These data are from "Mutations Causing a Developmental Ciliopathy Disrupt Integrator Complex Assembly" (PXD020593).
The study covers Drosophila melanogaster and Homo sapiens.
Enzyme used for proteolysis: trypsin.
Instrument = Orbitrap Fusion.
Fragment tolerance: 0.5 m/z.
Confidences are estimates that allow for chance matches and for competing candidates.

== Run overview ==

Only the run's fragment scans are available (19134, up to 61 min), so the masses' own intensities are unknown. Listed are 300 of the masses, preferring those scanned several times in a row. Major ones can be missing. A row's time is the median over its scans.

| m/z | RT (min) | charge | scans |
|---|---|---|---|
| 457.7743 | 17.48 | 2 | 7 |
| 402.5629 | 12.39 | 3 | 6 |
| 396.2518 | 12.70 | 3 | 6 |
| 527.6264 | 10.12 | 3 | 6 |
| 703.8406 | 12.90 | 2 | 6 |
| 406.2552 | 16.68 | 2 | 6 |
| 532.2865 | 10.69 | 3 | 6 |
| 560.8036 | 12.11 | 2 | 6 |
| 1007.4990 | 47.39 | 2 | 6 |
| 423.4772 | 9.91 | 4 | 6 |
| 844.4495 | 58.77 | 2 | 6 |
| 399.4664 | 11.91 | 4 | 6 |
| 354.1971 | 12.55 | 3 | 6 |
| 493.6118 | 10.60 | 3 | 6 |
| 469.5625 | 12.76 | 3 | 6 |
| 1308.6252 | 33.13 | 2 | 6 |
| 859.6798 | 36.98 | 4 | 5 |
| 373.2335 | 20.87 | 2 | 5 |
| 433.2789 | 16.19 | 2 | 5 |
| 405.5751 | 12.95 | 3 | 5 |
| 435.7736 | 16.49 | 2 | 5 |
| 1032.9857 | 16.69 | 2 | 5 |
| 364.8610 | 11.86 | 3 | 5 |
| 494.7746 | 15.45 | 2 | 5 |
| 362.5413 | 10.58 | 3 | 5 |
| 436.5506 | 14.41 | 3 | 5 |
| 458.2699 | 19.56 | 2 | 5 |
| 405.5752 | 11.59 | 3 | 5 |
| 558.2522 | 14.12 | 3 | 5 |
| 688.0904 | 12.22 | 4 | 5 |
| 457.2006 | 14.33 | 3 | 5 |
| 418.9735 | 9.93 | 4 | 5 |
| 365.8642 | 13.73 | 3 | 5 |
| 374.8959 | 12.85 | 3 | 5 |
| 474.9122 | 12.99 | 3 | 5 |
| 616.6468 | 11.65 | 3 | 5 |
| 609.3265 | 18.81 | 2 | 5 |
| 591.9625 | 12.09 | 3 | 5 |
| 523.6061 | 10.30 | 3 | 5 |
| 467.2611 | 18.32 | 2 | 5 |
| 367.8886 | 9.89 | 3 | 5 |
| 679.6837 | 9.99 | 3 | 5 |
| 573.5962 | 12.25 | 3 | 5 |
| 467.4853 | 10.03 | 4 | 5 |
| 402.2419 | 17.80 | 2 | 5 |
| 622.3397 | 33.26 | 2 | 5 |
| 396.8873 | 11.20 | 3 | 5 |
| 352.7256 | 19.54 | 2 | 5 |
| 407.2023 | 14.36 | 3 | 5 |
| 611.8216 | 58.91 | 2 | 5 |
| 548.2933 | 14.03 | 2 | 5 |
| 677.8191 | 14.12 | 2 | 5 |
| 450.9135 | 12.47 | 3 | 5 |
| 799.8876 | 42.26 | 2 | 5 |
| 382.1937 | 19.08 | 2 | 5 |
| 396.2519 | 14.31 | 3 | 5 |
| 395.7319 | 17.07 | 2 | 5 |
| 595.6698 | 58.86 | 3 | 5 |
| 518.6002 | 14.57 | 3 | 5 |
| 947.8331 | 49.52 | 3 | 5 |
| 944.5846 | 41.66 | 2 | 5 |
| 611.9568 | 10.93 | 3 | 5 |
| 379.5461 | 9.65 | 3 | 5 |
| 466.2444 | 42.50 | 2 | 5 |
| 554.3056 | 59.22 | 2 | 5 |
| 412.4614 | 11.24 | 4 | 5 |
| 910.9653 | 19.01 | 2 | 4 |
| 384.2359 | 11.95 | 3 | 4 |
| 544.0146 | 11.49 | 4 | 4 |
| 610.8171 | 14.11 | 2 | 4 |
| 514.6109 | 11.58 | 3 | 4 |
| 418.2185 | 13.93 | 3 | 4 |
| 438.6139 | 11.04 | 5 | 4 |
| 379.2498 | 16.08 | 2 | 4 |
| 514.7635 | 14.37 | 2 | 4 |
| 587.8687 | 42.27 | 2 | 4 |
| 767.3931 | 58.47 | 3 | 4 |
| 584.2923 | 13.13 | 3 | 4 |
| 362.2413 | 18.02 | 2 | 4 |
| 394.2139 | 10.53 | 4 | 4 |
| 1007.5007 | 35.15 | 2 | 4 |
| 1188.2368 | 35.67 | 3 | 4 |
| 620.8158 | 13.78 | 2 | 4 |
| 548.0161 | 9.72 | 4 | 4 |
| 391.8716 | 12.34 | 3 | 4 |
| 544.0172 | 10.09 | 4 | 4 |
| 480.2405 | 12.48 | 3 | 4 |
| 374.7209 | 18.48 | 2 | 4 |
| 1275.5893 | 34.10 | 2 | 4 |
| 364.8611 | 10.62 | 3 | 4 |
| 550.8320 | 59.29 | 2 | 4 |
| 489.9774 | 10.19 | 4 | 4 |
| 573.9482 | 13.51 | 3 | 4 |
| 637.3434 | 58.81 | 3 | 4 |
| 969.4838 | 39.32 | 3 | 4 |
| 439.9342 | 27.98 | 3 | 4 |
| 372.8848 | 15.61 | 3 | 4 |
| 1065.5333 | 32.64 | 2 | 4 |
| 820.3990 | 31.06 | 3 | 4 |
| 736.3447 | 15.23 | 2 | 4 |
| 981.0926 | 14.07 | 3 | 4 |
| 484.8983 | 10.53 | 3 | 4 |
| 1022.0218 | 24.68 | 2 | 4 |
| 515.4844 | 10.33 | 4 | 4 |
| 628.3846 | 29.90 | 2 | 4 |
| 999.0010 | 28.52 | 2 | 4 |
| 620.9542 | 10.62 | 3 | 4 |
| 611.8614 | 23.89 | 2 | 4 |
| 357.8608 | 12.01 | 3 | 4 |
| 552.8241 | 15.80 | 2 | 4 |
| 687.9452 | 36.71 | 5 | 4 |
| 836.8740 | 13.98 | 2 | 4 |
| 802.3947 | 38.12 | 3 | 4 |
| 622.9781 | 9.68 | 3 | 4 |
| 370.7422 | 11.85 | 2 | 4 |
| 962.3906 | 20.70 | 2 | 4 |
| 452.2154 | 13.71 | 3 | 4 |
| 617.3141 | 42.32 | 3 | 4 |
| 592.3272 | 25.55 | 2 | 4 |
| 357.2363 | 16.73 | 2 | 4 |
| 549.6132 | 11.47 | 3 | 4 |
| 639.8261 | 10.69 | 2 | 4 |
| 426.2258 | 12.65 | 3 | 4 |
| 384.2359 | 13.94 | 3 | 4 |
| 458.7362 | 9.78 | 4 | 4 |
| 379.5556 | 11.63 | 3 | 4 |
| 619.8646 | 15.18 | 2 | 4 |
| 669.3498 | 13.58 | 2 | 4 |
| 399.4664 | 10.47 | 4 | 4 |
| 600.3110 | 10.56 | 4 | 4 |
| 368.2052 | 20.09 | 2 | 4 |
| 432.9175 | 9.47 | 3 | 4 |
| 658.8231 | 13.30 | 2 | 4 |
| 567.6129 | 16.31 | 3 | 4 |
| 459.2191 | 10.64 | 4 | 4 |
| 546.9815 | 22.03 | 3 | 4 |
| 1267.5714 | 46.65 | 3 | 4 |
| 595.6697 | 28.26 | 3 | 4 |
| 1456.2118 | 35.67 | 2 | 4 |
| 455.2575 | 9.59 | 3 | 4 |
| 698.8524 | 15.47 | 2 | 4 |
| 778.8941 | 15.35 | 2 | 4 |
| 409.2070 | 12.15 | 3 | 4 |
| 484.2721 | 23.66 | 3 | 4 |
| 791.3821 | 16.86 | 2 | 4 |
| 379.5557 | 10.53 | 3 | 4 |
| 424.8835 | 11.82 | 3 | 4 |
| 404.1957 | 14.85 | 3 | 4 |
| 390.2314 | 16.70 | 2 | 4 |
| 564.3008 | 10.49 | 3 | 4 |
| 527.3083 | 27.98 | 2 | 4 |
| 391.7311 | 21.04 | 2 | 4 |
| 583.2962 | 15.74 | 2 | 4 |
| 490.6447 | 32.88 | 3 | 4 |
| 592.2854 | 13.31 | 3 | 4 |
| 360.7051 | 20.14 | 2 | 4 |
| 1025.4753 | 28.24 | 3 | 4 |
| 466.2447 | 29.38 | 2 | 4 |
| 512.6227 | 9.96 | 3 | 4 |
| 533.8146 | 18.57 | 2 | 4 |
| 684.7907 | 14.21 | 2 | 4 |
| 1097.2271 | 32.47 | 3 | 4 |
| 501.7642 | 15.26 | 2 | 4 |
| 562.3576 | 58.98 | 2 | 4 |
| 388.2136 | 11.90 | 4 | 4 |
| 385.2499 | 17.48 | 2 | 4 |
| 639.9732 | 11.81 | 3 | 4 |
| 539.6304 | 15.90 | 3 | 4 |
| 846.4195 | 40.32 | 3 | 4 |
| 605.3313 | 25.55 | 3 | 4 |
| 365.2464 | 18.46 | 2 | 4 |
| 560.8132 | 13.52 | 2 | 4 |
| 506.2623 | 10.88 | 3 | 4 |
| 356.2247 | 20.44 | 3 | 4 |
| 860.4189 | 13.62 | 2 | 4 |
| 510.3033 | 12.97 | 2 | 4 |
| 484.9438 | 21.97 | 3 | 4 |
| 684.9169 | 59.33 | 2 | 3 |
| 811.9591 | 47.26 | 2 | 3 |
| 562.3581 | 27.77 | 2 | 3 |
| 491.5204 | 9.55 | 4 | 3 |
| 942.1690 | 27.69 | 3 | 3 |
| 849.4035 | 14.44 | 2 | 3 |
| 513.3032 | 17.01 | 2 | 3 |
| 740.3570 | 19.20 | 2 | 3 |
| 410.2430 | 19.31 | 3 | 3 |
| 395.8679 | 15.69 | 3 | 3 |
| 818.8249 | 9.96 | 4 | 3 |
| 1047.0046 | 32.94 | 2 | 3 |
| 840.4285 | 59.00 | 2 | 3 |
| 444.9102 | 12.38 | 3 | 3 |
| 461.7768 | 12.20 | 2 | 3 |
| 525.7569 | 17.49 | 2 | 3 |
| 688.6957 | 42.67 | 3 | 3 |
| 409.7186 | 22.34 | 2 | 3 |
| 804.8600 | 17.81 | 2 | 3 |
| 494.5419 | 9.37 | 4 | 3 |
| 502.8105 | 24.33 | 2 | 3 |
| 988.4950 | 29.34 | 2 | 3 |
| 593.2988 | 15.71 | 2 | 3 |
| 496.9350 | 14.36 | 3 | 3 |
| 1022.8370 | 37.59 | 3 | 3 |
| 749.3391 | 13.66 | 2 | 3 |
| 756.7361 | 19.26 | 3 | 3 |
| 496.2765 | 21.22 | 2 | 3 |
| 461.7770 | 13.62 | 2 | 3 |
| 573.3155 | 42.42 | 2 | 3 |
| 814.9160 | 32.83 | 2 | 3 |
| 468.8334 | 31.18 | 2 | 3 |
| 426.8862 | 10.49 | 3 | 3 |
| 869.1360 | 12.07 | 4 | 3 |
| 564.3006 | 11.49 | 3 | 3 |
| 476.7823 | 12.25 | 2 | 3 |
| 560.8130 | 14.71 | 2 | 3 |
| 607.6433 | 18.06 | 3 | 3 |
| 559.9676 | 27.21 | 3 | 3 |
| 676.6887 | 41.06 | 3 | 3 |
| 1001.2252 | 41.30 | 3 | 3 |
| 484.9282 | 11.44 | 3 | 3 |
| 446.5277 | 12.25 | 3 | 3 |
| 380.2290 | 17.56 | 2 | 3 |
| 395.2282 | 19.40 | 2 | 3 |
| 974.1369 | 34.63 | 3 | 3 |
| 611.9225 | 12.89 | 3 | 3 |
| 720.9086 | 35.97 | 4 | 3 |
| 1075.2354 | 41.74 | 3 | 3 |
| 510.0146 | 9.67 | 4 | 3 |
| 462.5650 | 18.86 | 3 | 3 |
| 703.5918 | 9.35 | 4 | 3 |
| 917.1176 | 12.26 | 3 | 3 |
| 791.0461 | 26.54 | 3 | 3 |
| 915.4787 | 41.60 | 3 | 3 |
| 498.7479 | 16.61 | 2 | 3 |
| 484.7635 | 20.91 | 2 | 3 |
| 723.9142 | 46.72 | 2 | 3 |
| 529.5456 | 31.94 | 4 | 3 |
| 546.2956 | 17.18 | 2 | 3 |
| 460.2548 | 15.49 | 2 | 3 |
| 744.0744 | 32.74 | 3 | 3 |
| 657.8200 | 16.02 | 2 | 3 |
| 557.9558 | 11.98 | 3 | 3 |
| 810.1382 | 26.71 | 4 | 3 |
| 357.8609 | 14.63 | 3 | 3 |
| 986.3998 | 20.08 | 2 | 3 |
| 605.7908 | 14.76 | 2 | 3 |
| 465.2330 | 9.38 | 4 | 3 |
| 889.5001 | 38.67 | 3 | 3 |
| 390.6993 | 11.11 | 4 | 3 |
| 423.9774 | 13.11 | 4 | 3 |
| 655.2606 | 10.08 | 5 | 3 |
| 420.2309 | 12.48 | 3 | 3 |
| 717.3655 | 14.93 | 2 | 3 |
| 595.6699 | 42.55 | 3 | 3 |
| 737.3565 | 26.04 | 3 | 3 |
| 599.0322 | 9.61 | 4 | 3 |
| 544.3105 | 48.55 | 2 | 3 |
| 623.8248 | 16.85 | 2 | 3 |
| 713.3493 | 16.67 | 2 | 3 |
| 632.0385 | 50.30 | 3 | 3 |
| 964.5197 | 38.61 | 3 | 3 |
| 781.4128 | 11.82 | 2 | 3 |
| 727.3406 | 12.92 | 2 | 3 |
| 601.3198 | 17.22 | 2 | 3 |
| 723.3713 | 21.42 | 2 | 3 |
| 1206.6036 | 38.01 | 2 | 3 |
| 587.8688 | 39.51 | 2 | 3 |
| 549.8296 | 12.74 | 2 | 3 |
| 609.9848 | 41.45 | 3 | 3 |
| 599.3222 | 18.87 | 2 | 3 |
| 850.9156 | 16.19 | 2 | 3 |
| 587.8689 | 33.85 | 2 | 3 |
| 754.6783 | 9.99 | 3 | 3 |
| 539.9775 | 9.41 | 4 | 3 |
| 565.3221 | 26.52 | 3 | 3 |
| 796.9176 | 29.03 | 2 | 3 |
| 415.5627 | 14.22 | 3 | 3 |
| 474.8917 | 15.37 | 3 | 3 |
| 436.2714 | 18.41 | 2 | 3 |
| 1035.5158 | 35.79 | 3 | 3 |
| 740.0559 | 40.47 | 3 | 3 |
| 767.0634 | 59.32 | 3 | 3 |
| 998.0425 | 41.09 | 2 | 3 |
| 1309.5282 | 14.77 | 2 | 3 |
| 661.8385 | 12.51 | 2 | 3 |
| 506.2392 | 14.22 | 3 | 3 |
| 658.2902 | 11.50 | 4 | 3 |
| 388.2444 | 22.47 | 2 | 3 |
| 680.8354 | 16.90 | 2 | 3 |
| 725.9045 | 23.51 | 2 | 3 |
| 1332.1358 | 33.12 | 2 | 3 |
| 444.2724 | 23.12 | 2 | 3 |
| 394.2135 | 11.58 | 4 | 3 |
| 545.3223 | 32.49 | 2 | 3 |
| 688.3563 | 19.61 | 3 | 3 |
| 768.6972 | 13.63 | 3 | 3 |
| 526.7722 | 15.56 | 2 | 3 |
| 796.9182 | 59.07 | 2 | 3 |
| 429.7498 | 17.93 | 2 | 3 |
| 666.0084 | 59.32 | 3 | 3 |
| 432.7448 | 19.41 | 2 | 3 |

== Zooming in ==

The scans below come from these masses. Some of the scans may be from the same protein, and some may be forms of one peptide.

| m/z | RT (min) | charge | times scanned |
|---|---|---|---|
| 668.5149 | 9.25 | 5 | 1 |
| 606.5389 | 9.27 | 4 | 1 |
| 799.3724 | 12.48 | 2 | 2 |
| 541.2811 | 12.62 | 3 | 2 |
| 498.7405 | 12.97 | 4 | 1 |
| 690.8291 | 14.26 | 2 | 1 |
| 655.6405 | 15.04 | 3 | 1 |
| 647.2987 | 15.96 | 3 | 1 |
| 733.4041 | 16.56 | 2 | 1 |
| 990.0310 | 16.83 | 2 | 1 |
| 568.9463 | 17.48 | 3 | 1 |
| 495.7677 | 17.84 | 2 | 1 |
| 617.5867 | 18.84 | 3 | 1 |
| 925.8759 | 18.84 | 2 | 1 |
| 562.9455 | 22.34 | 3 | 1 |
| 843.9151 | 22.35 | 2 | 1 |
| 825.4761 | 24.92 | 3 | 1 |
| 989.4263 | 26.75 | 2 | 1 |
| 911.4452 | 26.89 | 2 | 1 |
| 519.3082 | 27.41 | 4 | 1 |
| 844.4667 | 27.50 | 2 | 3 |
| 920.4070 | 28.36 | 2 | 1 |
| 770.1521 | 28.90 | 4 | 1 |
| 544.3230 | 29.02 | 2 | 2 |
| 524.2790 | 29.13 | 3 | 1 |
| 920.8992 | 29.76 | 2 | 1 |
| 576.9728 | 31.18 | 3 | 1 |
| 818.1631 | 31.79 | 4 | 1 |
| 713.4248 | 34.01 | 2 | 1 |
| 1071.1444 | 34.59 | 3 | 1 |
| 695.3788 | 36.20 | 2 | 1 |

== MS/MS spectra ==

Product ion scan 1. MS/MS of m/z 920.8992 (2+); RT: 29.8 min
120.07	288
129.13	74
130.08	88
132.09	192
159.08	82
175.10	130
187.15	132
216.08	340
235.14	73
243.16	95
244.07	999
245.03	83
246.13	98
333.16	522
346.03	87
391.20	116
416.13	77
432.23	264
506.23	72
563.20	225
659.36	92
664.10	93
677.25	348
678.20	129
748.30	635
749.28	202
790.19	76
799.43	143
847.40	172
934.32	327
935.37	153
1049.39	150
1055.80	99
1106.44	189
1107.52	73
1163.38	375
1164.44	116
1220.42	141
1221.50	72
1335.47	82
Annotation: 175.10 -> y1; 246.13 -> y2; 333.16 -> y3; 432.23 -> y4; 563.20 -> y5; 677.25 -> y6; 748.30 -> y7; 847.40 -> y8; 934.32 -> y9; 1049.39 -> y10; 1106.44 -> y11; 1163.38 -> y12; 1220.42 -> y13; 1335.47 -> y14; 799.43 -> y16^2; 244.07 -> b2; 391.20 -> b3; 506.23 -> b4; 678.20 -> b6; 1164.44 -> b12; 790.19 -> y16-H2O^2; 216.08 -> a2; 659.36 -> y6-H2O or y14-H2O^2; 120.07 -> imm F; 159.08 -> imm W; 749.28 -> y7+i; 935.37 -> y9+i; 1107.52 -> y11+i; 1221.50 -> y13+i
Sequence: GWFDN(deam)GGGDSVANMVSAR
Reliability: 95%
Alternatives: nothing close
From: Replication protein A 70 kDa DNA-binding subunit (RPA1, Q24492)

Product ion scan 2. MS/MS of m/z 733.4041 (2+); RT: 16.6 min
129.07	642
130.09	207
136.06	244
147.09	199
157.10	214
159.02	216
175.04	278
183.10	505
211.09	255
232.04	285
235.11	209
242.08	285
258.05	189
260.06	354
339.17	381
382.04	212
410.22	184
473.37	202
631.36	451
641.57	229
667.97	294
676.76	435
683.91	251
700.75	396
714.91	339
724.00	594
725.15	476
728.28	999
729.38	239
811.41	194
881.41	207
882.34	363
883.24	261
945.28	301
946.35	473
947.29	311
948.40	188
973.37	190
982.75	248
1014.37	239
Annotation: 147.09 -> y1; 631.36 -> y6; 728.28 -> y7; 1014.37 -> y10; 676.76 -> y13^2; 211.09 -> b2; 129.07 -> y1-H2O; 258.05 -> y2-NH3; 811.41 -> y8-H2O; 667.97 -> y13-H2O^2; 183.10 -> a2; 724.00 -> precursor-H2O^2; 729.38 -> y7+i
Sequence: LPLQANTPPGTTQK
Reliability: 90%
Alternatives: nothing close
From: Earthbound 1 (ebd1, Q9W0N9)

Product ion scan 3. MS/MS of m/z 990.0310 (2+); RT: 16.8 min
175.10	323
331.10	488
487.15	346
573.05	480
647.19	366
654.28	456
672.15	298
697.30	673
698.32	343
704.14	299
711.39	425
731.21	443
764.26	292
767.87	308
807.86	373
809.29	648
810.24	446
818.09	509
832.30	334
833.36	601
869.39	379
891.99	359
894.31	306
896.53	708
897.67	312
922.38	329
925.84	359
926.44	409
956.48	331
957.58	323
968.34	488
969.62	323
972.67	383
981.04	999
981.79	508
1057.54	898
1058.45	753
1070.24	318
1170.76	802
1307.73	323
Annotation: 331.10 -> y3; 487.15 -> y4; 697.30 -> y6; 956.48 -> y9; 1057.54 -> y10; 1170.76 -> y11; 1307.73 -> y12; 704.14 -> y13^2; 767.87 -> y14^2; 832.30 -> y15^2; 573.05 -> b5; 672.15 -> b6; 809.29 -> b7; 922.38 -> b8; 654.28 -> y12^2 or b6-H2O; 981.04 -> precursor-H2O^2; 698.32 -> y6+i; 1058.45 -> y10+i
Sequence: SVEEQVHLTASTPLRPSK
Reliability: 99%
Alternatives: nothing close
From: Coilin (coil, A1Z7A8)

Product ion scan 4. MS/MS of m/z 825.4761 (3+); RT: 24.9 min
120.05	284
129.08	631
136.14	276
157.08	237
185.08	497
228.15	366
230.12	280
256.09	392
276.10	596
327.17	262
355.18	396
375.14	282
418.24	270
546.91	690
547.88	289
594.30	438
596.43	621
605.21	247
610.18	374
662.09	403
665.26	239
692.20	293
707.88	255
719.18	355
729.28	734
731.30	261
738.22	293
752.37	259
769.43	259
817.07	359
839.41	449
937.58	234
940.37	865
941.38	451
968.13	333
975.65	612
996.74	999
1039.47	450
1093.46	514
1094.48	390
Annotation: 594.30 -> y5; 665.26 -> y6; 752.37 -> y7; 839.41 -> y8; 940.37 -> y9; 1039.47 -> y10; 692.20 -> y13^2; 996.74 -> y19^2; 256.09 -> b3; 355.18 -> b4; 546.91 -> b11^2; 596.43 -> b12^2; 662.09 -> b13^2; 129.08 -> y1-H2O; 228.15 -> a3; 327.17 -> a4; 941.38 -> y9+i
Sequence: AAIVKPVIANDVMLVTSSAPRPPK
Reliability: 99%
Alternatives: nothing close
From: Coatomer subunit gamma (gammaCOP, Q8I0G5)

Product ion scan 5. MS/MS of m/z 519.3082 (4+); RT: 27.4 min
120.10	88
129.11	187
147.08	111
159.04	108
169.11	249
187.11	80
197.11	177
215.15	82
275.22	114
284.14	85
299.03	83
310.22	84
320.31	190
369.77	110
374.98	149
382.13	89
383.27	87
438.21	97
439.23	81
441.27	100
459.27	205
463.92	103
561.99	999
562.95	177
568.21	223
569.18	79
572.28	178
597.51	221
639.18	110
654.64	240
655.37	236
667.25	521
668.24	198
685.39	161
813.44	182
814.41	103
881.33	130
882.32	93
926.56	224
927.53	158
Annotation: 147.08 -> y1; 275.22 -> y2; 459.27 -> y4; 572.28 -> y5; 685.39 -> y6; 813.44 -> y7; 926.56 -> y8; 561.99 -> y10^2; 597.51 -> y11^2; 655.37 -> y12^2; 382.13 -> b3; 568.21 -> b5; 667.25 -> b6; 881.33 -> b8; 441.27 -> y4-H2O or b8^2; 463.92 -> y8^2 or y13-H2O^3; 569.18 -> b5+i; 668.24 -> b6+i; 814.41 -> y7+i; 882.32 -> b8+i; 927.53 -> y8+i
Sequence: IMHGEVVDAPVLQILAIKK
Reliability: 99%
Alternatives: nothing close
From: Replication protein A 70 kDa DNA-binding subunit (RPA1, Q24492)

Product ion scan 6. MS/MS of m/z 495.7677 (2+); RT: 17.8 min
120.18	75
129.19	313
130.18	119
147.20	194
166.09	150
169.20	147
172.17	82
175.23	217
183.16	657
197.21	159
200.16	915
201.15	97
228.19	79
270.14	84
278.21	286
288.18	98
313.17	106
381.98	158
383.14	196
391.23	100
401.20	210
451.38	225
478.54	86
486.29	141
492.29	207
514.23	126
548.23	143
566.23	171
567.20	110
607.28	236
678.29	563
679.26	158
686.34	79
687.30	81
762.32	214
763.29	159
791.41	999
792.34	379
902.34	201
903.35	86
Annotation: 147.20 -> y1; 278.21 -> y2; 391.23 -> y3; 492.29 -> y4; 607.28 -> y5; 678.29 -> y6; 791.41 -> y7; 200.16 -> b2; 313.17 -> b3; 129.19 -> y1-H2O; 183.16 -> b2-NH3; 172.17 -> a2; 679.26 -> y6+i; 792.34 -> y7+i
Sequence: AQLADTIMK
Reliability: 99%
Alternatives: nothing close
From: Histone deacetylase complex subunit SAP30 homolog (Sap30, Q9VXB3)

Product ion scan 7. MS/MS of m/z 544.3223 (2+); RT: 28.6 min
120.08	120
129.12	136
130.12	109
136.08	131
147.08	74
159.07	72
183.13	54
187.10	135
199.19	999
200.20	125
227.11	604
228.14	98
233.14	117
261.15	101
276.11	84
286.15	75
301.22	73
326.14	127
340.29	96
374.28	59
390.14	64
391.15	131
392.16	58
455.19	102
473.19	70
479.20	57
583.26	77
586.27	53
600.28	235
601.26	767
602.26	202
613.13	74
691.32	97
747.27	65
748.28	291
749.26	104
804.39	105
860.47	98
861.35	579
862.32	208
Annotation: 147.08 -> y1; 390.14 -> y4; 691.32 -> y7; 748.28 -> y8; 861.35 -> y9; 227.11 -> b2; 340.29 -> b3; 129.12 -> y1-H2O; 187.10 -> y2-NH3; 301.22 -> y3-H2O; 199.19 -> a2; 749.26 -> y8+i; 862.32 -> y9+i
Sequence: LLLGLTSADGK
Reliability: 80%
Alternatives: nothing close
From: C-myc promoter-binding protein (DENND4A, Q7Z401, Homo sapiens), if the peptide is right

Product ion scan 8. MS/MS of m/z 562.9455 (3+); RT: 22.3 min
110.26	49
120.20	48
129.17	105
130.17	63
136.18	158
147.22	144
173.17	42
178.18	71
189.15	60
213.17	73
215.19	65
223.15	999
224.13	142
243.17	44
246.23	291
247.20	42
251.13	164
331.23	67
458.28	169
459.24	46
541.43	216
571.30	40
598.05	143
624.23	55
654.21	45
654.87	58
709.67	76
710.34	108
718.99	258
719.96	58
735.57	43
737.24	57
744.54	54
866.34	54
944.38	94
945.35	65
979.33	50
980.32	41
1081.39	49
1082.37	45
Annotation: 147.22 -> y1; 246.23 -> y2; 458.28 -> y4; 571.30 -> y5; 944.38 -> y8; 541.43 -> y9^2; 598.05 -> y10^2; 718.99 -> y12^2; 251.13 -> b2; 129.17 -> y1-H2O; 223.15 -> a2; 710.34 -> y12-NH3^2 or y12-H2O^2; 136.18 -> imm Y; 459.24 -> y4+i; 945.35 -> y8+i
Sequence: SYEILHDEELPDVK
Reliability: 99%
Alternatives: nothing close
From: Coilin (coil, A1Z7A8)

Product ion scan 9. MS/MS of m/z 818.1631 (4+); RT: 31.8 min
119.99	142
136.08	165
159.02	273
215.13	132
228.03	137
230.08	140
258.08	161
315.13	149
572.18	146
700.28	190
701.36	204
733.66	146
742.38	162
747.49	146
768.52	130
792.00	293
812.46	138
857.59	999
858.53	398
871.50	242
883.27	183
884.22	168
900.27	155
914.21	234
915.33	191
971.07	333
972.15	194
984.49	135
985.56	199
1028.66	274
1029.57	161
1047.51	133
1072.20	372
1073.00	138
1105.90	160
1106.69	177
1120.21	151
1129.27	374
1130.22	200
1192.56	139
Annotation: 701.36 -> y5; 871.50 -> y7; 984.49 -> y8; 1192.56 -> y10; 742.38 -> y12^2; 792.00 -> y13^2; 857.59 -> y14^2; 914.21 -> y15^2; 971.07 -> y16^2; 1028.66 -> y17^2; 1072.20 -> y18^2; 1129.27 -> y19^2; 258.08 -> b2; 572.18 -> b5; 700.28 -> b6; 1120.21 -> y19-H2O^2; 883.27 -> b8-NH3; 230.08 -> a2; 900.27 -> b8 or y23^3; 136.08 -> imm Y; 159.02 -> imm W
Sequence: WANEAQEALNSDNIMVQYHALGLLYHIR
Reliability: 99%
Alternatives: nothing close
From: Coatomer subunit gamma (gammaCOP, Q8I0G5)

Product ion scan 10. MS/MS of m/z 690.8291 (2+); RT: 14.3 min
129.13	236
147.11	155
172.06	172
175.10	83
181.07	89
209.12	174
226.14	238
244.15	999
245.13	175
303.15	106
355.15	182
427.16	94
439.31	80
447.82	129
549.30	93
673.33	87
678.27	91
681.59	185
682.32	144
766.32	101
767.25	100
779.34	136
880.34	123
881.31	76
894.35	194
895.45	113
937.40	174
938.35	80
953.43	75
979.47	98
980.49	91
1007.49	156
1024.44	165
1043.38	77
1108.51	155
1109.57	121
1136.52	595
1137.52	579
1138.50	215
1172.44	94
Annotation: 175.10 -> y1; 303.15 -> y3; 549.30 -> y5; 678.27 -> y6; 779.34 -> y7; 880.34 -> y8; 937.40 -> y9; 1024.44 -> y10; 1138.50 -> y11; 172.06 -> b2; 979.47 -> b10; 1007.49 -> y10-NH3; 226.14 -> b3-NH3; 427.16 -> b5-NH3; 681.59 -> precursor-H2O^2; 881.31 -> y8+i; 938.35 -> y9+i
Sequence: GNANSGTTEFVAGR
Reliability: 99%
Alternatives: nothing close
From: Coilin (coil, A1Z7A8)

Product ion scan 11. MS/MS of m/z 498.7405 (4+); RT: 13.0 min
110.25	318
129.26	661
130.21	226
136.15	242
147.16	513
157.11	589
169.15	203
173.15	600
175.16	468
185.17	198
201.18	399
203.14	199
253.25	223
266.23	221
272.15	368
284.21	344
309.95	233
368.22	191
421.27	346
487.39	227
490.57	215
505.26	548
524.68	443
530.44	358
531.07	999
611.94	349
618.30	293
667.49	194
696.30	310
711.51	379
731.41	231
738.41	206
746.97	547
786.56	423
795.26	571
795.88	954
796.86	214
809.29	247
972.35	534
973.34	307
Annotation: 147.16 -> y1; 284.21 -> y2; 421.27 -> y3; 696.30 -> y5; 809.29 -> y6; 972.35 -> y7; 611.94 -> y9^2; 711.51 -> y11^2; 746.97 -> y12^2; 795.88 -> y13^2; 201.18 -> b2; 786.56 -> b14^2; 266.23 -> y2-H2O; 173.15 -> a2; 110.25 -> imm H; 136.15 -> imm Y; 973.34 -> y7+i
Sequence: LSSDPAAQHIYIC(cam)DHHK
Reliability: 99%
Alternatives: nothing close
From: Histone deacetylase complex subunit SAP30 homolog (Sap30, Q9VXB3)

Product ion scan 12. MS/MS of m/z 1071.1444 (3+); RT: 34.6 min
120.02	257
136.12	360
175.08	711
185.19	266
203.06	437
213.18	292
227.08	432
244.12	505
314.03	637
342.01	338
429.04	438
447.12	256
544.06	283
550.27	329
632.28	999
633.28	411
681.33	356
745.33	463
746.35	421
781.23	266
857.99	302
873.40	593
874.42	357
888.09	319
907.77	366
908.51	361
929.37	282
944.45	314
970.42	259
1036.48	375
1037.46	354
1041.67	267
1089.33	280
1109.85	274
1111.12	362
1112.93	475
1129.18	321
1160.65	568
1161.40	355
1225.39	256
Annotation: 175.08 -> y1; 632.28 -> y6; 745.33 -> y7; 873.40 -> y8; 1036.48 -> y9; 681.33 -> y12^2; 888.09 -> y15^2; 944.45 -> y16^2; 1109.85 -> y19^2; 1160.65 -> y20^2; 203.06 -> b2; 447.12 -> b4; 314.03 -> b3-H2O; 429.04 -> b4-H2O; 544.06 -> b5-H2O; 120.02 -> imm F; 136.12 -> imm Y; 633.28 -> y6+i; 874.42 -> y8+i
Sequence: DSEDDSNETDTDLHEFPDLYQLGVSTLR
Reliability: 99%
Alternatives: nothing close
From: Histone deacetylase complex subunit SAP30 homolog (Sap30, Q9VXB3)

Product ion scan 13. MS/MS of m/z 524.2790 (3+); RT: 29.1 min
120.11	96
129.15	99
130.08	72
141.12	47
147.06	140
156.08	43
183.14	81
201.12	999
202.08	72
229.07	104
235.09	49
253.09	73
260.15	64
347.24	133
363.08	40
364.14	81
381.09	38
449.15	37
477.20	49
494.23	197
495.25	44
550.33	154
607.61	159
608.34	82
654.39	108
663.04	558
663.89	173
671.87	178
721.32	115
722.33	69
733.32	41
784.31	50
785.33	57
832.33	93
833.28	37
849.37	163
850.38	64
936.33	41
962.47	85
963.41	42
Annotation: 147.06 -> y1; 260.15 -> y2; 347.24 -> y3; 494.23 -> y4; 721.32 -> y6; 849.37 -> y7; 962.47 -> y8; 550.33 -> y9^2; 607.61 -> y10^2; 671.87 -> y11^2; 229.07 -> b2; 722.33 -> b6; 850.38 -> b7; 129.15 -> y1-H2O; 477.20 -> y4-NH3; 663.04 -> y11-H2O^2; 201.12 -> a2; 832.33 -> b7-H2O or y7-NH3; 120.11 -> imm F; 495.25 -> y4+i; 963.41 -> y8+i
Sequence: DLQDHIQNLFSLK
Reliability: 99%
Alternatives: nothing close
From: Coilin (coil, A1Z7A8)

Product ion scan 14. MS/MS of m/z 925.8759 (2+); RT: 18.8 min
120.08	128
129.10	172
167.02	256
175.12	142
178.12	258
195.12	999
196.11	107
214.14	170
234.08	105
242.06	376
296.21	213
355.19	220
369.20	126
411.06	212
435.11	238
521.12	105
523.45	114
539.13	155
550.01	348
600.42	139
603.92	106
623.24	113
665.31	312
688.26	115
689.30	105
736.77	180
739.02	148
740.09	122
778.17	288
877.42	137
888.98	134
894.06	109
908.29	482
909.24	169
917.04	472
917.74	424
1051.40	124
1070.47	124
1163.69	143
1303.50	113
Annotation: 175.12 -> y1; 435.11 -> y3; 550.01 -> y4; 665.31 -> y5; 778.17 -> y6; 1051.40 -> y8; 195.12 -> b2; 296.21 -> b3; 411.06 -> b4; 539.13 -> b5; 521.12 -> b5-H2O; 623.24 -> b6-NH3; 167.02 -> a2; 917.04 -> precursor-H2O^2; 917.74 -> precursor-NH3^2
Sequence: GHTDQTC(cam)C(cam)LIDDMER
Reliability: 99%
Alternatives: nothing close
From: Histone deacetylase complex subunit SAP30 homolog (Sap30, Q9VXB3)

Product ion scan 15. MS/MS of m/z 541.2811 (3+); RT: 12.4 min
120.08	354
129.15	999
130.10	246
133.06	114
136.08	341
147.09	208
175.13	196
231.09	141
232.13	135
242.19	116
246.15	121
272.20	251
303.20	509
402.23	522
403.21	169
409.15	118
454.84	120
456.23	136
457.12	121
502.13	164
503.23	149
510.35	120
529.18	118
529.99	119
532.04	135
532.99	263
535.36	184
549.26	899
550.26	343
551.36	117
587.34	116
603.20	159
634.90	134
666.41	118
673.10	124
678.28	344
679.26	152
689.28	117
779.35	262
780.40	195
Relative to scan 10, this peptide measures about 241.18 Da heavier. Shared peaks include that scan's y1, y3, y5, y6 and y7.
Annotation: 175.13 -> y1; 232.13 -> y2; 303.20 -> y3; 402.23 -> y4; 549.26 -> y5; 678.28 -> y6; 779.35 -> y7; 242.19 -> b2; 456.23 -> a5; 535.36 -> precursor-H2O^3; 120.08 -> imm F; 403.21 -> y4+i; 550.26 -> y5+i; 679.26 -> y6+i
Sequence: IKGNANSGTTEFVAGR
Reliability: 99%
Alternatives: nothing close
From: Coilin (coil, A1Z7A8)

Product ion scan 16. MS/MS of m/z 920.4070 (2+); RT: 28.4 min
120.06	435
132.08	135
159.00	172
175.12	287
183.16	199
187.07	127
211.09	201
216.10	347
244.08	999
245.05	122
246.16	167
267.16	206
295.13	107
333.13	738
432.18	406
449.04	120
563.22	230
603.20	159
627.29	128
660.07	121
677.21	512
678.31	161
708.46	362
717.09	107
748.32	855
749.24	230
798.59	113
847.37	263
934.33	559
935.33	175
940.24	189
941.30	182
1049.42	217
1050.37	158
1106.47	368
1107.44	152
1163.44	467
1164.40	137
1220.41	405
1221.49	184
Against scan 1, the neutral mass is about 0.98 Da lighter. The peaks in common include scan 1's y5, y7, y8, y9, y10, y11, y12 and y13.
Annotation: 175.12 -> y1; 246.16 -> y2; 333.13 -> y3; 432.18 -> y4; 563.22 -> y5; 748.32 -> y7; 847.37 -> y8; 934.33 -> y9; 1049.42 -> y10; 1106.47 -> y11; 1163.44 -> y12; 1220.41 -> y13; 244.08 -> b2; 603.20 -> b5-NH3; 717.09 -> b7-NH3; 216.10 -> a2; 677.21 -> b6 or y6; 120.06 -> imm F; 159.00 -> imm W; 749.24 -> y7+i; 935.33 -> y9+i; 1050.37 -> y10+i; 1107.44 -> y11+i; 1164.40 -> y12+i; 1221.49 -> y13+i
Sequence: GWFDNGGGDSVANMVSAR
Reliability: 99%
Alternatives: nothing close
From: Replication protein A 70 kDa DNA-binding subunit (RPA1, Q24492)

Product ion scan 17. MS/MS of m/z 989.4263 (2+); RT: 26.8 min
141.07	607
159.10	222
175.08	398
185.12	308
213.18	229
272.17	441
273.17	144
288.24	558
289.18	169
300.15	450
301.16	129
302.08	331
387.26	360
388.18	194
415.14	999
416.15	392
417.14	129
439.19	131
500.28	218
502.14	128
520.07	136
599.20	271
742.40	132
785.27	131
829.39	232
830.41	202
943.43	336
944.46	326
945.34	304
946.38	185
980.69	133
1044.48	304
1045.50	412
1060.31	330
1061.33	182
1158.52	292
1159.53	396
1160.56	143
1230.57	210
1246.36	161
Annotation: 175.08 -> y1; 439.19 -> y3; 599.20 -> y4; 785.27 -> y6; 945.34 -> y7; 1060.31 -> y8; 1246.36 -> y9; 213.18 -> b2; 185.12 -> a2; 980.69 -> precursor-H2O^2; 159.10 -> imm W; 946.38 -> y7+i; 1061.33 -> y8+i
Sequence: VIEENFWDC(cam)SVC(cam)TYR
Reliability: 99%
Alternatives: nothing close
From: GEO03726p1 (RYBP, Q9W215)

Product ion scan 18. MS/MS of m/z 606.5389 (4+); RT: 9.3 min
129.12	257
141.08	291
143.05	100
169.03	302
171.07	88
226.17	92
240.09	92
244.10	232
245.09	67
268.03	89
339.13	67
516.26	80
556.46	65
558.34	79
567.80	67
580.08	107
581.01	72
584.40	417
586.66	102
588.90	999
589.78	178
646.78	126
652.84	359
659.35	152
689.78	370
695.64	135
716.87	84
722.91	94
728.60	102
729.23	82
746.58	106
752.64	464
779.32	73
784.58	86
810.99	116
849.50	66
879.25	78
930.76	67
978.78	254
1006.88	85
Annotation: 244.10 -> y2; 558.34 -> y5; 516.26 -> y9^2; 659.35 -> y12^2; 716.87 -> y13^2; 810.99 -> y15^2; 879.25 -> y16^2; 586.66 -> y16^3; 978.78 -> y18^2; 652.84 -> y18^3; 695.64 -> y19^3; 752.64 -> y21^3; 169.03 -> b2; 240.09 -> b3; 339.13 -> b4; 588.90 -> b12^2; 584.40 -> b17^3; 129.12 -> y1-H2O; 226.17 -> y2-H2O; 689.78 -> y19-H2O^3; 141.08 -> a2
Sequence: APAVEPTHSTDASQKDDDEGKPK
Reliability: 99%
Alternatives: nothing close
From: IP13529p (anon-21Cb, Q9VPM7)

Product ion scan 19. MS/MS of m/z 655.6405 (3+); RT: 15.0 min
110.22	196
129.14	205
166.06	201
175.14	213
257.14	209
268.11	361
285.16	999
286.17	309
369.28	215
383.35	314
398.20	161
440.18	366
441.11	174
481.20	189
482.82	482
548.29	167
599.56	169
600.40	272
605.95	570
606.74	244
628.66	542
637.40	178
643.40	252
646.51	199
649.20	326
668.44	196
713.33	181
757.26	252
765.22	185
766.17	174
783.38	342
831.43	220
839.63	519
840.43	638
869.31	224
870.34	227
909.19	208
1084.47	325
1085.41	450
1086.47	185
Annotation: none made
Sequence: no reliable match

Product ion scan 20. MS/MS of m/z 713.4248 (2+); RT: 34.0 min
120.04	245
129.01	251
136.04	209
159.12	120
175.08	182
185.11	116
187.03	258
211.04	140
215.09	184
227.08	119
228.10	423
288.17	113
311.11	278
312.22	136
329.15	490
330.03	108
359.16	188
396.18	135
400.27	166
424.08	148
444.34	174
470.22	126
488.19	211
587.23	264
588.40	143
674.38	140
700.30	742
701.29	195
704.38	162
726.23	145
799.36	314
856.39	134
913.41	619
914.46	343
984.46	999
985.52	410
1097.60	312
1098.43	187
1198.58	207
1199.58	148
Annotation: 175.08 -> y1; 288.17 -> y2; 359.16 -> y3; 488.19 -> y4; 587.23 -> y5; 700.30 -> y6; 799.36 -> y7; 400.27 -> y7^2; 913.41 -> y8; 984.46 -> y9; 1097.60 -> y10; 1198.58 -> y11; 228.10 -> b2; 329.15 -> b3; 726.23 -> b7; 470.22 -> y4-H2O; 211.04 -> b2-NH3; 311.11 -> b3-H2O; 424.08 -> b4-H2O; 704.38 -> precursor-H2O^2; 701.29 -> y6+i; 914.46 -> y8+i; 985.52 -> y9+i; 1098.43 -> y10+i; 1199.58 -> y11+i
Sequence: LNTLANVLVEALR
Reliability: 99%
Alternatives: nothing close
From: IP13529p (anon-21Cb, Q9VPM7)

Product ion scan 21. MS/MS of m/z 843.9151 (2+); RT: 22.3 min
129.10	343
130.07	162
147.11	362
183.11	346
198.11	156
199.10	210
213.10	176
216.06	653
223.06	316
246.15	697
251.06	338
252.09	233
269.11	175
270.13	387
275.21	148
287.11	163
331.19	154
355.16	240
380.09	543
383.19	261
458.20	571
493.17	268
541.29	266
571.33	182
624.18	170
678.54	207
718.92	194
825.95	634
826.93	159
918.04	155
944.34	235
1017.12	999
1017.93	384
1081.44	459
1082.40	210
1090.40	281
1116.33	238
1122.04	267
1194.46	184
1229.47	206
Same neutral mass as scan 8, at another charge and at about the same time. Shared peaks include scan 8's b2, y1, y2, y4, y5, y8, y9^2 and y12^2.
Annotation: 147.11 -> y1; 246.15 -> y2; 458.20 -> y4; 571.33 -> y5; 944.34 -> y8; 1081.44 -> y9; 541.29 -> y9^2; 1194.46 -> y10; 718.92 -> y12^2; 251.06 -> b2; 380.09 -> b3; 493.17 -> b4; 1116.33 -> b9; 1229.47 -> b10; 129.10 -> y1-H2O; 223.06 -> a2; 1082.40 -> y9+i
Sequence: SYEILHDEELPDVK
Reliability: 99%
Alternatives: nothing close
From: Coilin (coil, A1Z7A8)

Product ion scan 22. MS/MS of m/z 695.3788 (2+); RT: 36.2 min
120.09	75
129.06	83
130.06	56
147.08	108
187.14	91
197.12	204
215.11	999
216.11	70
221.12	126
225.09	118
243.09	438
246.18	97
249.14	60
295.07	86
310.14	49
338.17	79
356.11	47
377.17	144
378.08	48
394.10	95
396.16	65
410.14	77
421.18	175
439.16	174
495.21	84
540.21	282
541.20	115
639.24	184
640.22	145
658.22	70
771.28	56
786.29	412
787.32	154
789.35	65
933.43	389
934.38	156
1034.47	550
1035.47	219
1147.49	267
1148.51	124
Annotation: 147.08 -> y1; 246.18 -> y2; 377.17 -> y3; 540.21 -> y4; 639.24 -> y5; 786.29 -> y6; 933.43 -> y7; 1034.47 -> y8; 1147.49 -> y9; 243.09 -> b2; 356.11 -> b3; 129.06 -> y1-H2O; 225.09 -> b2-H2O; 338.17 -> b3-H2O; 439.16 -> b4-H2O; 215.11 -> a2; 120.09 -> imm F; 378.08 -> y3+i; 541.20 -> y4+i; 787.32 -> y6+i; 934.38 -> y7+i; 1035.47 -> y8+i; 1148.51 -> y9+i
Sequence: EIITFFVYMVK
Reliability: 99%
Alternatives: nothing close
From: Histone deacetylase complex subunit SAP30 homolog (Sap30, Q9VXB3)

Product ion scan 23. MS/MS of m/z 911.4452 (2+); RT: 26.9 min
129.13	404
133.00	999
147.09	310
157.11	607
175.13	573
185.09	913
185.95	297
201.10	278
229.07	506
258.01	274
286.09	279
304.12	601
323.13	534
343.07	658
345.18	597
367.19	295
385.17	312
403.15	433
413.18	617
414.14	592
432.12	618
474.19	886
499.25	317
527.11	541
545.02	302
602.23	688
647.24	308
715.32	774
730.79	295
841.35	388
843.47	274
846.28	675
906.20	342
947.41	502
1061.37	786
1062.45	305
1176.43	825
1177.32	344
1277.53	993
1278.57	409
Annotation: 175.13 -> y1; 304.12 -> y2; 403.15 -> y3; 474.19 -> y4; 602.23 -> y5; 715.32 -> y6; 846.28 -> y7; 947.41 -> y8; 1061.37 -> y9; 1176.43 -> y10; 1277.53 -> y11; 185.09 -> b2; 345.18 -> b3; 432.12 -> b4; 286.09 -> y2-H2O; 527.11 -> b5-H2O; 157.11 -> a2 or y1-H2O; 730.79 -> y13-H2O^2 or y13-NH3^2; 1062.45 -> y9+i; 1177.32 -> y10+i; 1278.57 -> y11+i
Sequence: ALC(cam)SITDNTMLQAVER
Reliability: 99%
Alternatives: nothing close
From: Coatomer subunit gamma (gammaCOP, Q8I0G5)

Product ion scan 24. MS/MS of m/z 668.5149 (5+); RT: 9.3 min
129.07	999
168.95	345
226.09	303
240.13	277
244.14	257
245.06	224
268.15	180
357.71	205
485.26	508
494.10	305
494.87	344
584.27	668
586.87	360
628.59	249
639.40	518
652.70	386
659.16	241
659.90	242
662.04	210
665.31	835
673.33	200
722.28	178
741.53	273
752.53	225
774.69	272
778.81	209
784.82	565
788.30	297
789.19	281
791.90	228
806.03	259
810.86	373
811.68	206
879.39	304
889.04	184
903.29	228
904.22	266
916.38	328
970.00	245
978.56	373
Against scan 18, this peptide measures about 915.41 Da heavier. The peaks in common include scan 18's y2, y15^2, y16^2, y16^3, y18^2, y18^3 and y21^3.
Annotation: 244.14 -> y2; 673.33 -> y6; 903.29 -> y8; 810.86 -> y15^2; 879.39 -> y16^2; 586.87 -> y16^3; 978.56 -> y18^2; 652.70 -> y18^3; 752.53 -> y21^3; 784.82 -> y22^3; 226.09 -> b2; 659.16 -> b6; 916.38 -> b8; 494.10 -> b9^2; 129.07 -> y1-H2O; 788.30 -> y7 or b7
Sequence: KPESC(cam)GEKAPAVEPTHSTDASQKDDDEGKPK
Reliability: 90%
Alternatives: nothing close
From: IP13529p (anon-21Cb, Q9VPM7)

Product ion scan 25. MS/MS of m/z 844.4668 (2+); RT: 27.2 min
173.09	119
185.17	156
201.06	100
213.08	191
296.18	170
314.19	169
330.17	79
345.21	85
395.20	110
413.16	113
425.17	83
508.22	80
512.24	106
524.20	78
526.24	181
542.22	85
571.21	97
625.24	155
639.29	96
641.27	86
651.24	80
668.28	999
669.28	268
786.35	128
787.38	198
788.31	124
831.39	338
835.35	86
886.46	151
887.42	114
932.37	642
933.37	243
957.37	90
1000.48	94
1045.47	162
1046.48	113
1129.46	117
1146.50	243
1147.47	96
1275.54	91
Annotation: 345.21 -> y3; 571.21 -> y5; 668.28 -> y6; 831.39 -> y7; 932.37 -> y8; 1045.47 -> y9; 1146.50 -> y10; 1275.54 -> y11; 213.08 -> b2; 314.19 -> b3; 413.16 -> b4; 542.22 -> b5; 651.24 -> y6-NH3; 1129.46 -> y10-NH3; 296.18 -> b3-H2O; 395.20 -> b4-H2O; 524.20 -> b5-H2O; 625.24 -> b6-H2O; 185.17 -> a2; 835.35 -> precursor-H2O^2; 669.28 -> y6+i; 933.37 -> y8+i; 1046.48 -> y9+i; 1147.47 -> y10+i
Sequence: IVTVETITYPPEIGR
Reliability: 99%
Alternatives: nothing close
From: Coilin (coil, A1Z7A8)

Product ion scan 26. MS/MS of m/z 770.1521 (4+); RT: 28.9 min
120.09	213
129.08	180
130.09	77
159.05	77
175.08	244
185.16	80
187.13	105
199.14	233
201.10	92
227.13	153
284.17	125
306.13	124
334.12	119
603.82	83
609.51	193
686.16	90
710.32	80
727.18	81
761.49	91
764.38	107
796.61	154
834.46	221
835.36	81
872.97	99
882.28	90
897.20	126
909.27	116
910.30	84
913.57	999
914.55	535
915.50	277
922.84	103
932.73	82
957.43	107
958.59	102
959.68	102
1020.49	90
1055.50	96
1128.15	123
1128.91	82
Annotation: 175.08 -> y1; 727.18 -> y6; 913.57 -> y16^2; 609.51 -> y16^3; 1020.49 -> y18^2; 1128.15 -> y20^2; 227.13 -> b2; 284.17 -> b3; 710.32 -> b8; 199.14 -> a2 or b4^2; 120.09 -> imm F
Sequence: ILGLGAANLSENVPEGTHLHTLLC(cam)SGTFR
Reliability: 90%
Alternatives: nothing close
From: Coatomer subunit gamma (gammaCOP, Q8I0G5)

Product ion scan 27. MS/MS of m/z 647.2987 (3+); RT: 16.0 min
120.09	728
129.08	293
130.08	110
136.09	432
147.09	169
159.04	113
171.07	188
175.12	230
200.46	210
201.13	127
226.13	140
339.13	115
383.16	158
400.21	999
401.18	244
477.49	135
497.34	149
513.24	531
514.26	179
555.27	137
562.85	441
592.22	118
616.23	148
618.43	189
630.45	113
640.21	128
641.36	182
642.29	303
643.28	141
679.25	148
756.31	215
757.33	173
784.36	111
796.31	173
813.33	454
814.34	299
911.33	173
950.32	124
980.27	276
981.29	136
Annotation: 175.12 -> y1; 400.21 -> y3; 513.24 -> y4; 642.29 -> y5; 756.31 -> y6; 813.33 -> y7; 592.22 -> b5; 679.25 -> b6; 980.27 -> b9; 383.16 -> y3-NH3; 796.31 -> y7-NH3; 555.27 -> b10-H2O^2; 120.09 -> imm F; 136.09 -> imm Y; 401.18 -> y3+i; 514.26 -> y4+i; 643.28 -> y5+i; 814.34 -> y7+i; 981.29 -> b9+i
Sequence: YGNKESN(deam)GEFGNELPQR
Reliability: 90%
Alternatives: nothing close
From: FI06040p (CG11844-RB, B5RIY3)

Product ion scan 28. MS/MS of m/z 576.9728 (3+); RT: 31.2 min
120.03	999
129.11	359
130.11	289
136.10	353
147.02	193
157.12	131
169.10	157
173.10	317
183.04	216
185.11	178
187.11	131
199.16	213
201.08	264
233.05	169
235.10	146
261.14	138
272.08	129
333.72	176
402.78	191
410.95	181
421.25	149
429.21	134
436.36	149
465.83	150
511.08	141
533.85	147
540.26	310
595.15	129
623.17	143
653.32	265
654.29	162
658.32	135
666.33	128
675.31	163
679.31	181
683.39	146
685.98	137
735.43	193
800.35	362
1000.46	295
Annotation: 147.02 -> y1; 540.26 -> y4; 653.32 -> y5; 800.35 -> y6; 1000.46 -> y8; 429.21 -> b4; 595.15 -> b11^2; 129.11 -> y1-H2O; 201.08 -> a2; 120.03 -> imm F; 136.10 -> imm Y
Sequence: EVTVNSVTVFITEYK
Reliability: 90%
Alternatives: nothing close
From: GEO03726p1 (RYBP, Q9W215)

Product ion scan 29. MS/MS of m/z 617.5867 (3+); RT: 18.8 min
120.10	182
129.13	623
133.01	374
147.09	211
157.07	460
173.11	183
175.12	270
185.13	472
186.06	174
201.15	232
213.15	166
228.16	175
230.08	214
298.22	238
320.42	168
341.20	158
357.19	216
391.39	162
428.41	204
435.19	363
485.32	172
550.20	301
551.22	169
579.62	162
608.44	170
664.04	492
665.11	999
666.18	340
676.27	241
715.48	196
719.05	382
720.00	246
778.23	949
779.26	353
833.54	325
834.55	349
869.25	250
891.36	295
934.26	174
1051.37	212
Same neutral mass as scan 14, at another charge and at about the same time. Recurring here: that scan's y1, y3, y4, y5 and y8.
Annotation: 175.12 -> y1; 435.19 -> y3; 550.20 -> y4; 665.11 -> y5; 891.36 -> y7; 1051.37 -> y8; 157.07 -> y1-H2O; 778.23 -> y6 or y12^2; 666.18 -> y5+i
Sequence: GHTDQTC(cam)C(cam)LIDDMER
Reliability: 99%
Alternatives: nothing close
From: Histone deacetylase complex subunit SAP30 homolog (Sap30, Q9VXB3)

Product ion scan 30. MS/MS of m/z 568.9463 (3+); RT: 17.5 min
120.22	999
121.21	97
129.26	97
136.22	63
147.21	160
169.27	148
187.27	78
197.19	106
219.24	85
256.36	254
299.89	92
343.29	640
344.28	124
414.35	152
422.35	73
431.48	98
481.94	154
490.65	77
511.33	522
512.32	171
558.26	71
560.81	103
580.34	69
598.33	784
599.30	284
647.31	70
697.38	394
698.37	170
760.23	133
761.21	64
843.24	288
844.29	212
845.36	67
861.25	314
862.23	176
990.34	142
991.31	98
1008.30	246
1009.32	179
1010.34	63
Annotation: 147.21 -> y1; 343.29 -> y3; 414.35 -> y4; 511.33 -> y5; 256.36 -> y5^2; 598.33 -> y6; 299.89 -> y6^2; 697.38 -> y7; 219.24 -> b2; 558.26 -> b5; 760.23 -> b7; 861.25 -> b8; 431.48 -> b8^2; 1008.30 -> b9; 580.34 -> y6-H2O; 843.24 -> b8-H2O; 422.35 -> b8-H2O^2; 990.34 -> b9-H2O; 120.22 -> imm F; 512.32 -> y5+i; 599.30 -> y6+i; 698.37 -> y7+i; 761.21 -> b7+i; 862.23 -> b8+i; 991.31 -> b9-H2O+i; 1009.32 -> b9+i
Sequence: FASHDSDTFVSPAPVK
Reliability: 99%
Alternatives: nothing close
From: Coilin (coil, A1Z7A8)

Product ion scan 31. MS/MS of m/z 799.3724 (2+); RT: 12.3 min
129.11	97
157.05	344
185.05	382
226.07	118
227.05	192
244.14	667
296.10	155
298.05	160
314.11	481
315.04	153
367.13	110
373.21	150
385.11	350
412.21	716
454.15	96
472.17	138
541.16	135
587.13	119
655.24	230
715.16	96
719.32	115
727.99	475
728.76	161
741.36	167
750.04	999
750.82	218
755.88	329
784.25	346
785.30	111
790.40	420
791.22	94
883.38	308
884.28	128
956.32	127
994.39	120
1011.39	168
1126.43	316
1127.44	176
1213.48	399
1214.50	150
Annotation: 244.14 -> y2; 412.21 -> y4; 541.16 -> y5; 655.24 -> y6; 784.25 -> y7; 883.38 -> y8; 1011.39 -> y9; 1126.43 -> y10; 1213.48 -> y11; 755.88 -> y14^2; 185.05 -> b2; 314.11 -> b3; 385.11 -> b4; 472.17 -> b5; 587.13 -> b6; 715.16 -> b7; 129.11 -> y1-H2O; 226.07 -> y2-H2O; 227.05 -> y2-NH3; 298.05 -> y3-NH3; 994.39 -> y9-NH3; 296.10 -> b3-H2O; 367.13 -> b4-H2O; 454.15 -> b5-H2O; 157.05 -> a2; 790.40 -> precursor-H2O^2; 785.30 -> y7+i; 884.28 -> y8+i; 1127.44 -> y10+i; 1214.50 -> y11+i
Sequence: SPEASDQVENEPAPK
Reliability: 99%
Alternatives: nothing close
From: Coilin (coil, A1Z7A8)

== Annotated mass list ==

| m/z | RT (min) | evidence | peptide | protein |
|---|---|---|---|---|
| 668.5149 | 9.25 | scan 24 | KPESC(cam)GEKAPAVEPTHSTDASQKDDDEGKPK | anon-21Cb |
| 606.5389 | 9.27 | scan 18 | APAVEPTHSTDASQKDDDEGKPK | anon-21Cb |
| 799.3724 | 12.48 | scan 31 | SPEASDQVENEPAPK | coil |
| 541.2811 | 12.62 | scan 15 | IKGNANSGTTEFVAGR | coil |
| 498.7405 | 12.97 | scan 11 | LSSDPAAQHIYIC(cam)DHHK | Sap30 |
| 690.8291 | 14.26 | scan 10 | GNANSGTTEFVAGR | coil |
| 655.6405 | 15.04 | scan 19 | not assigned | - |
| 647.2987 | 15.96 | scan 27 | YGNKESN(deam)GEFGNELPQR | FI06040p (B5RIY3) |
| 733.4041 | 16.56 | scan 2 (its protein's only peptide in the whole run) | LPLQANTPPGTTQK | ebd1 (rests on one peptide) |
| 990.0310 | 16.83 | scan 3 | SVEEQVHLTASTPLRPSK | coil |
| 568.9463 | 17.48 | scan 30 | FASHDSDTFVSPAPVK | coil |
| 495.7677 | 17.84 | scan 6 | AQLADTIMK | Sap30 |
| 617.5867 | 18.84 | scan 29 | GHTDQTC(cam)C(cam)LIDDMER | Sap30 |
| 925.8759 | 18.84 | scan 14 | GHTDQTC(cam)C(cam)LIDDMER | Sap30 |
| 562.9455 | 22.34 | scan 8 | SYEILHDEELPDVK | coil |
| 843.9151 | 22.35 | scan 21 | SYEILHDEELPDVK | coil |
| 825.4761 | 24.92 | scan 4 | AAIVKPVIANDVMLVTSSAPRPPK | gammaCOP |
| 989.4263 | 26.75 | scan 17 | VIEENFWDC(cam)SVC(cam)TYR | RYBP |
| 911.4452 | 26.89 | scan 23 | ALC(cam)SITDNTMLQAVER | gammaCOP |
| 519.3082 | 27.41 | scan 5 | IMHGEVVDAPVLQILAIKK | RPA1 |
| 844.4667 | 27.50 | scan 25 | IVTVETITYPPEIGR | coil |
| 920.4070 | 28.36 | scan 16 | GWFDNGGGDSVANMVSAR | RPA1 |
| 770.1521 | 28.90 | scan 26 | ILGLGAANLSENVPEGTHLHTLLC(cam)SGTFR | gammaCOP |
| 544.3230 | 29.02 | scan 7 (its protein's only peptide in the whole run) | LLLGLTSADGK (uncertain) | DENND4A, if the peptide is right (rests on one peptide) |
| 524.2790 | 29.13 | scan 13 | DLQDHIQNLFSLK | coil |
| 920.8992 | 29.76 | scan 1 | GWFDN(deam)GGGDSVANMVSAR | RPA1 |
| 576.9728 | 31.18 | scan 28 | EVTVNSVTVFITEYK | RYBP |
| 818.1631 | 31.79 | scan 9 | WANEAQEALNSDNIMVQYHALGLLYHIR | gammaCOP |
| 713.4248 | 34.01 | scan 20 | LNTLANVLVEALR | anon-21Cb |
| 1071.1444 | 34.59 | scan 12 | DSEDDSNETDTDLHEFPDLYQLGVSTLR | Sap30 |
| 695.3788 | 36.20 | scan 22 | EIITFFVYMVK | Sap30 |

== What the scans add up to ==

- Scans 1, 5 and 16: 2 peptides of Replication protein A 70 kDa DNA-binding subunit (RPA1, Q24492). These scans cover residues 14-32 and 398-415 of its 603 residues.
- Scans 3, 8, 10, 13, 15, 21, 25, 30 and 31: 8 peptides of Coilin (coil, A1Z7A8). These scans cover residues 34-46, 78-93, 102-119, 203-217, 365-378, 557-572 and 582-596 of its 634 residues.
- Scans 4, 9, 23 and 26: 4 peptides of Coatomer subunit gamma (gammaCOP, Q8I0G5). These scans cover residues 132-147, 182-209, 591-614 and 816-844 of its 883 residues.
- Scans 6, 11, 12, 14, 22 and 29: 5 peptides of Histone deacetylase complex subunit SAP30 homolog (Sap30, Q9VXB3). These scans cover residues 14-28, 53-69, 83-110, 127-135 and 146-156 of its 173 residues.
- Scans 17 and 28: 2 peptides of GEO03726p1 (RYBP, Q9W215). These scans cover residues 17-31 and 113-127 of its 150 residues.
- Scans 18, 20 and 24: 3 peptides of IP13529p (anon-21Cb, Q9VPM7). These scans cover residues 52-82 and 249-261 of its 610 residues.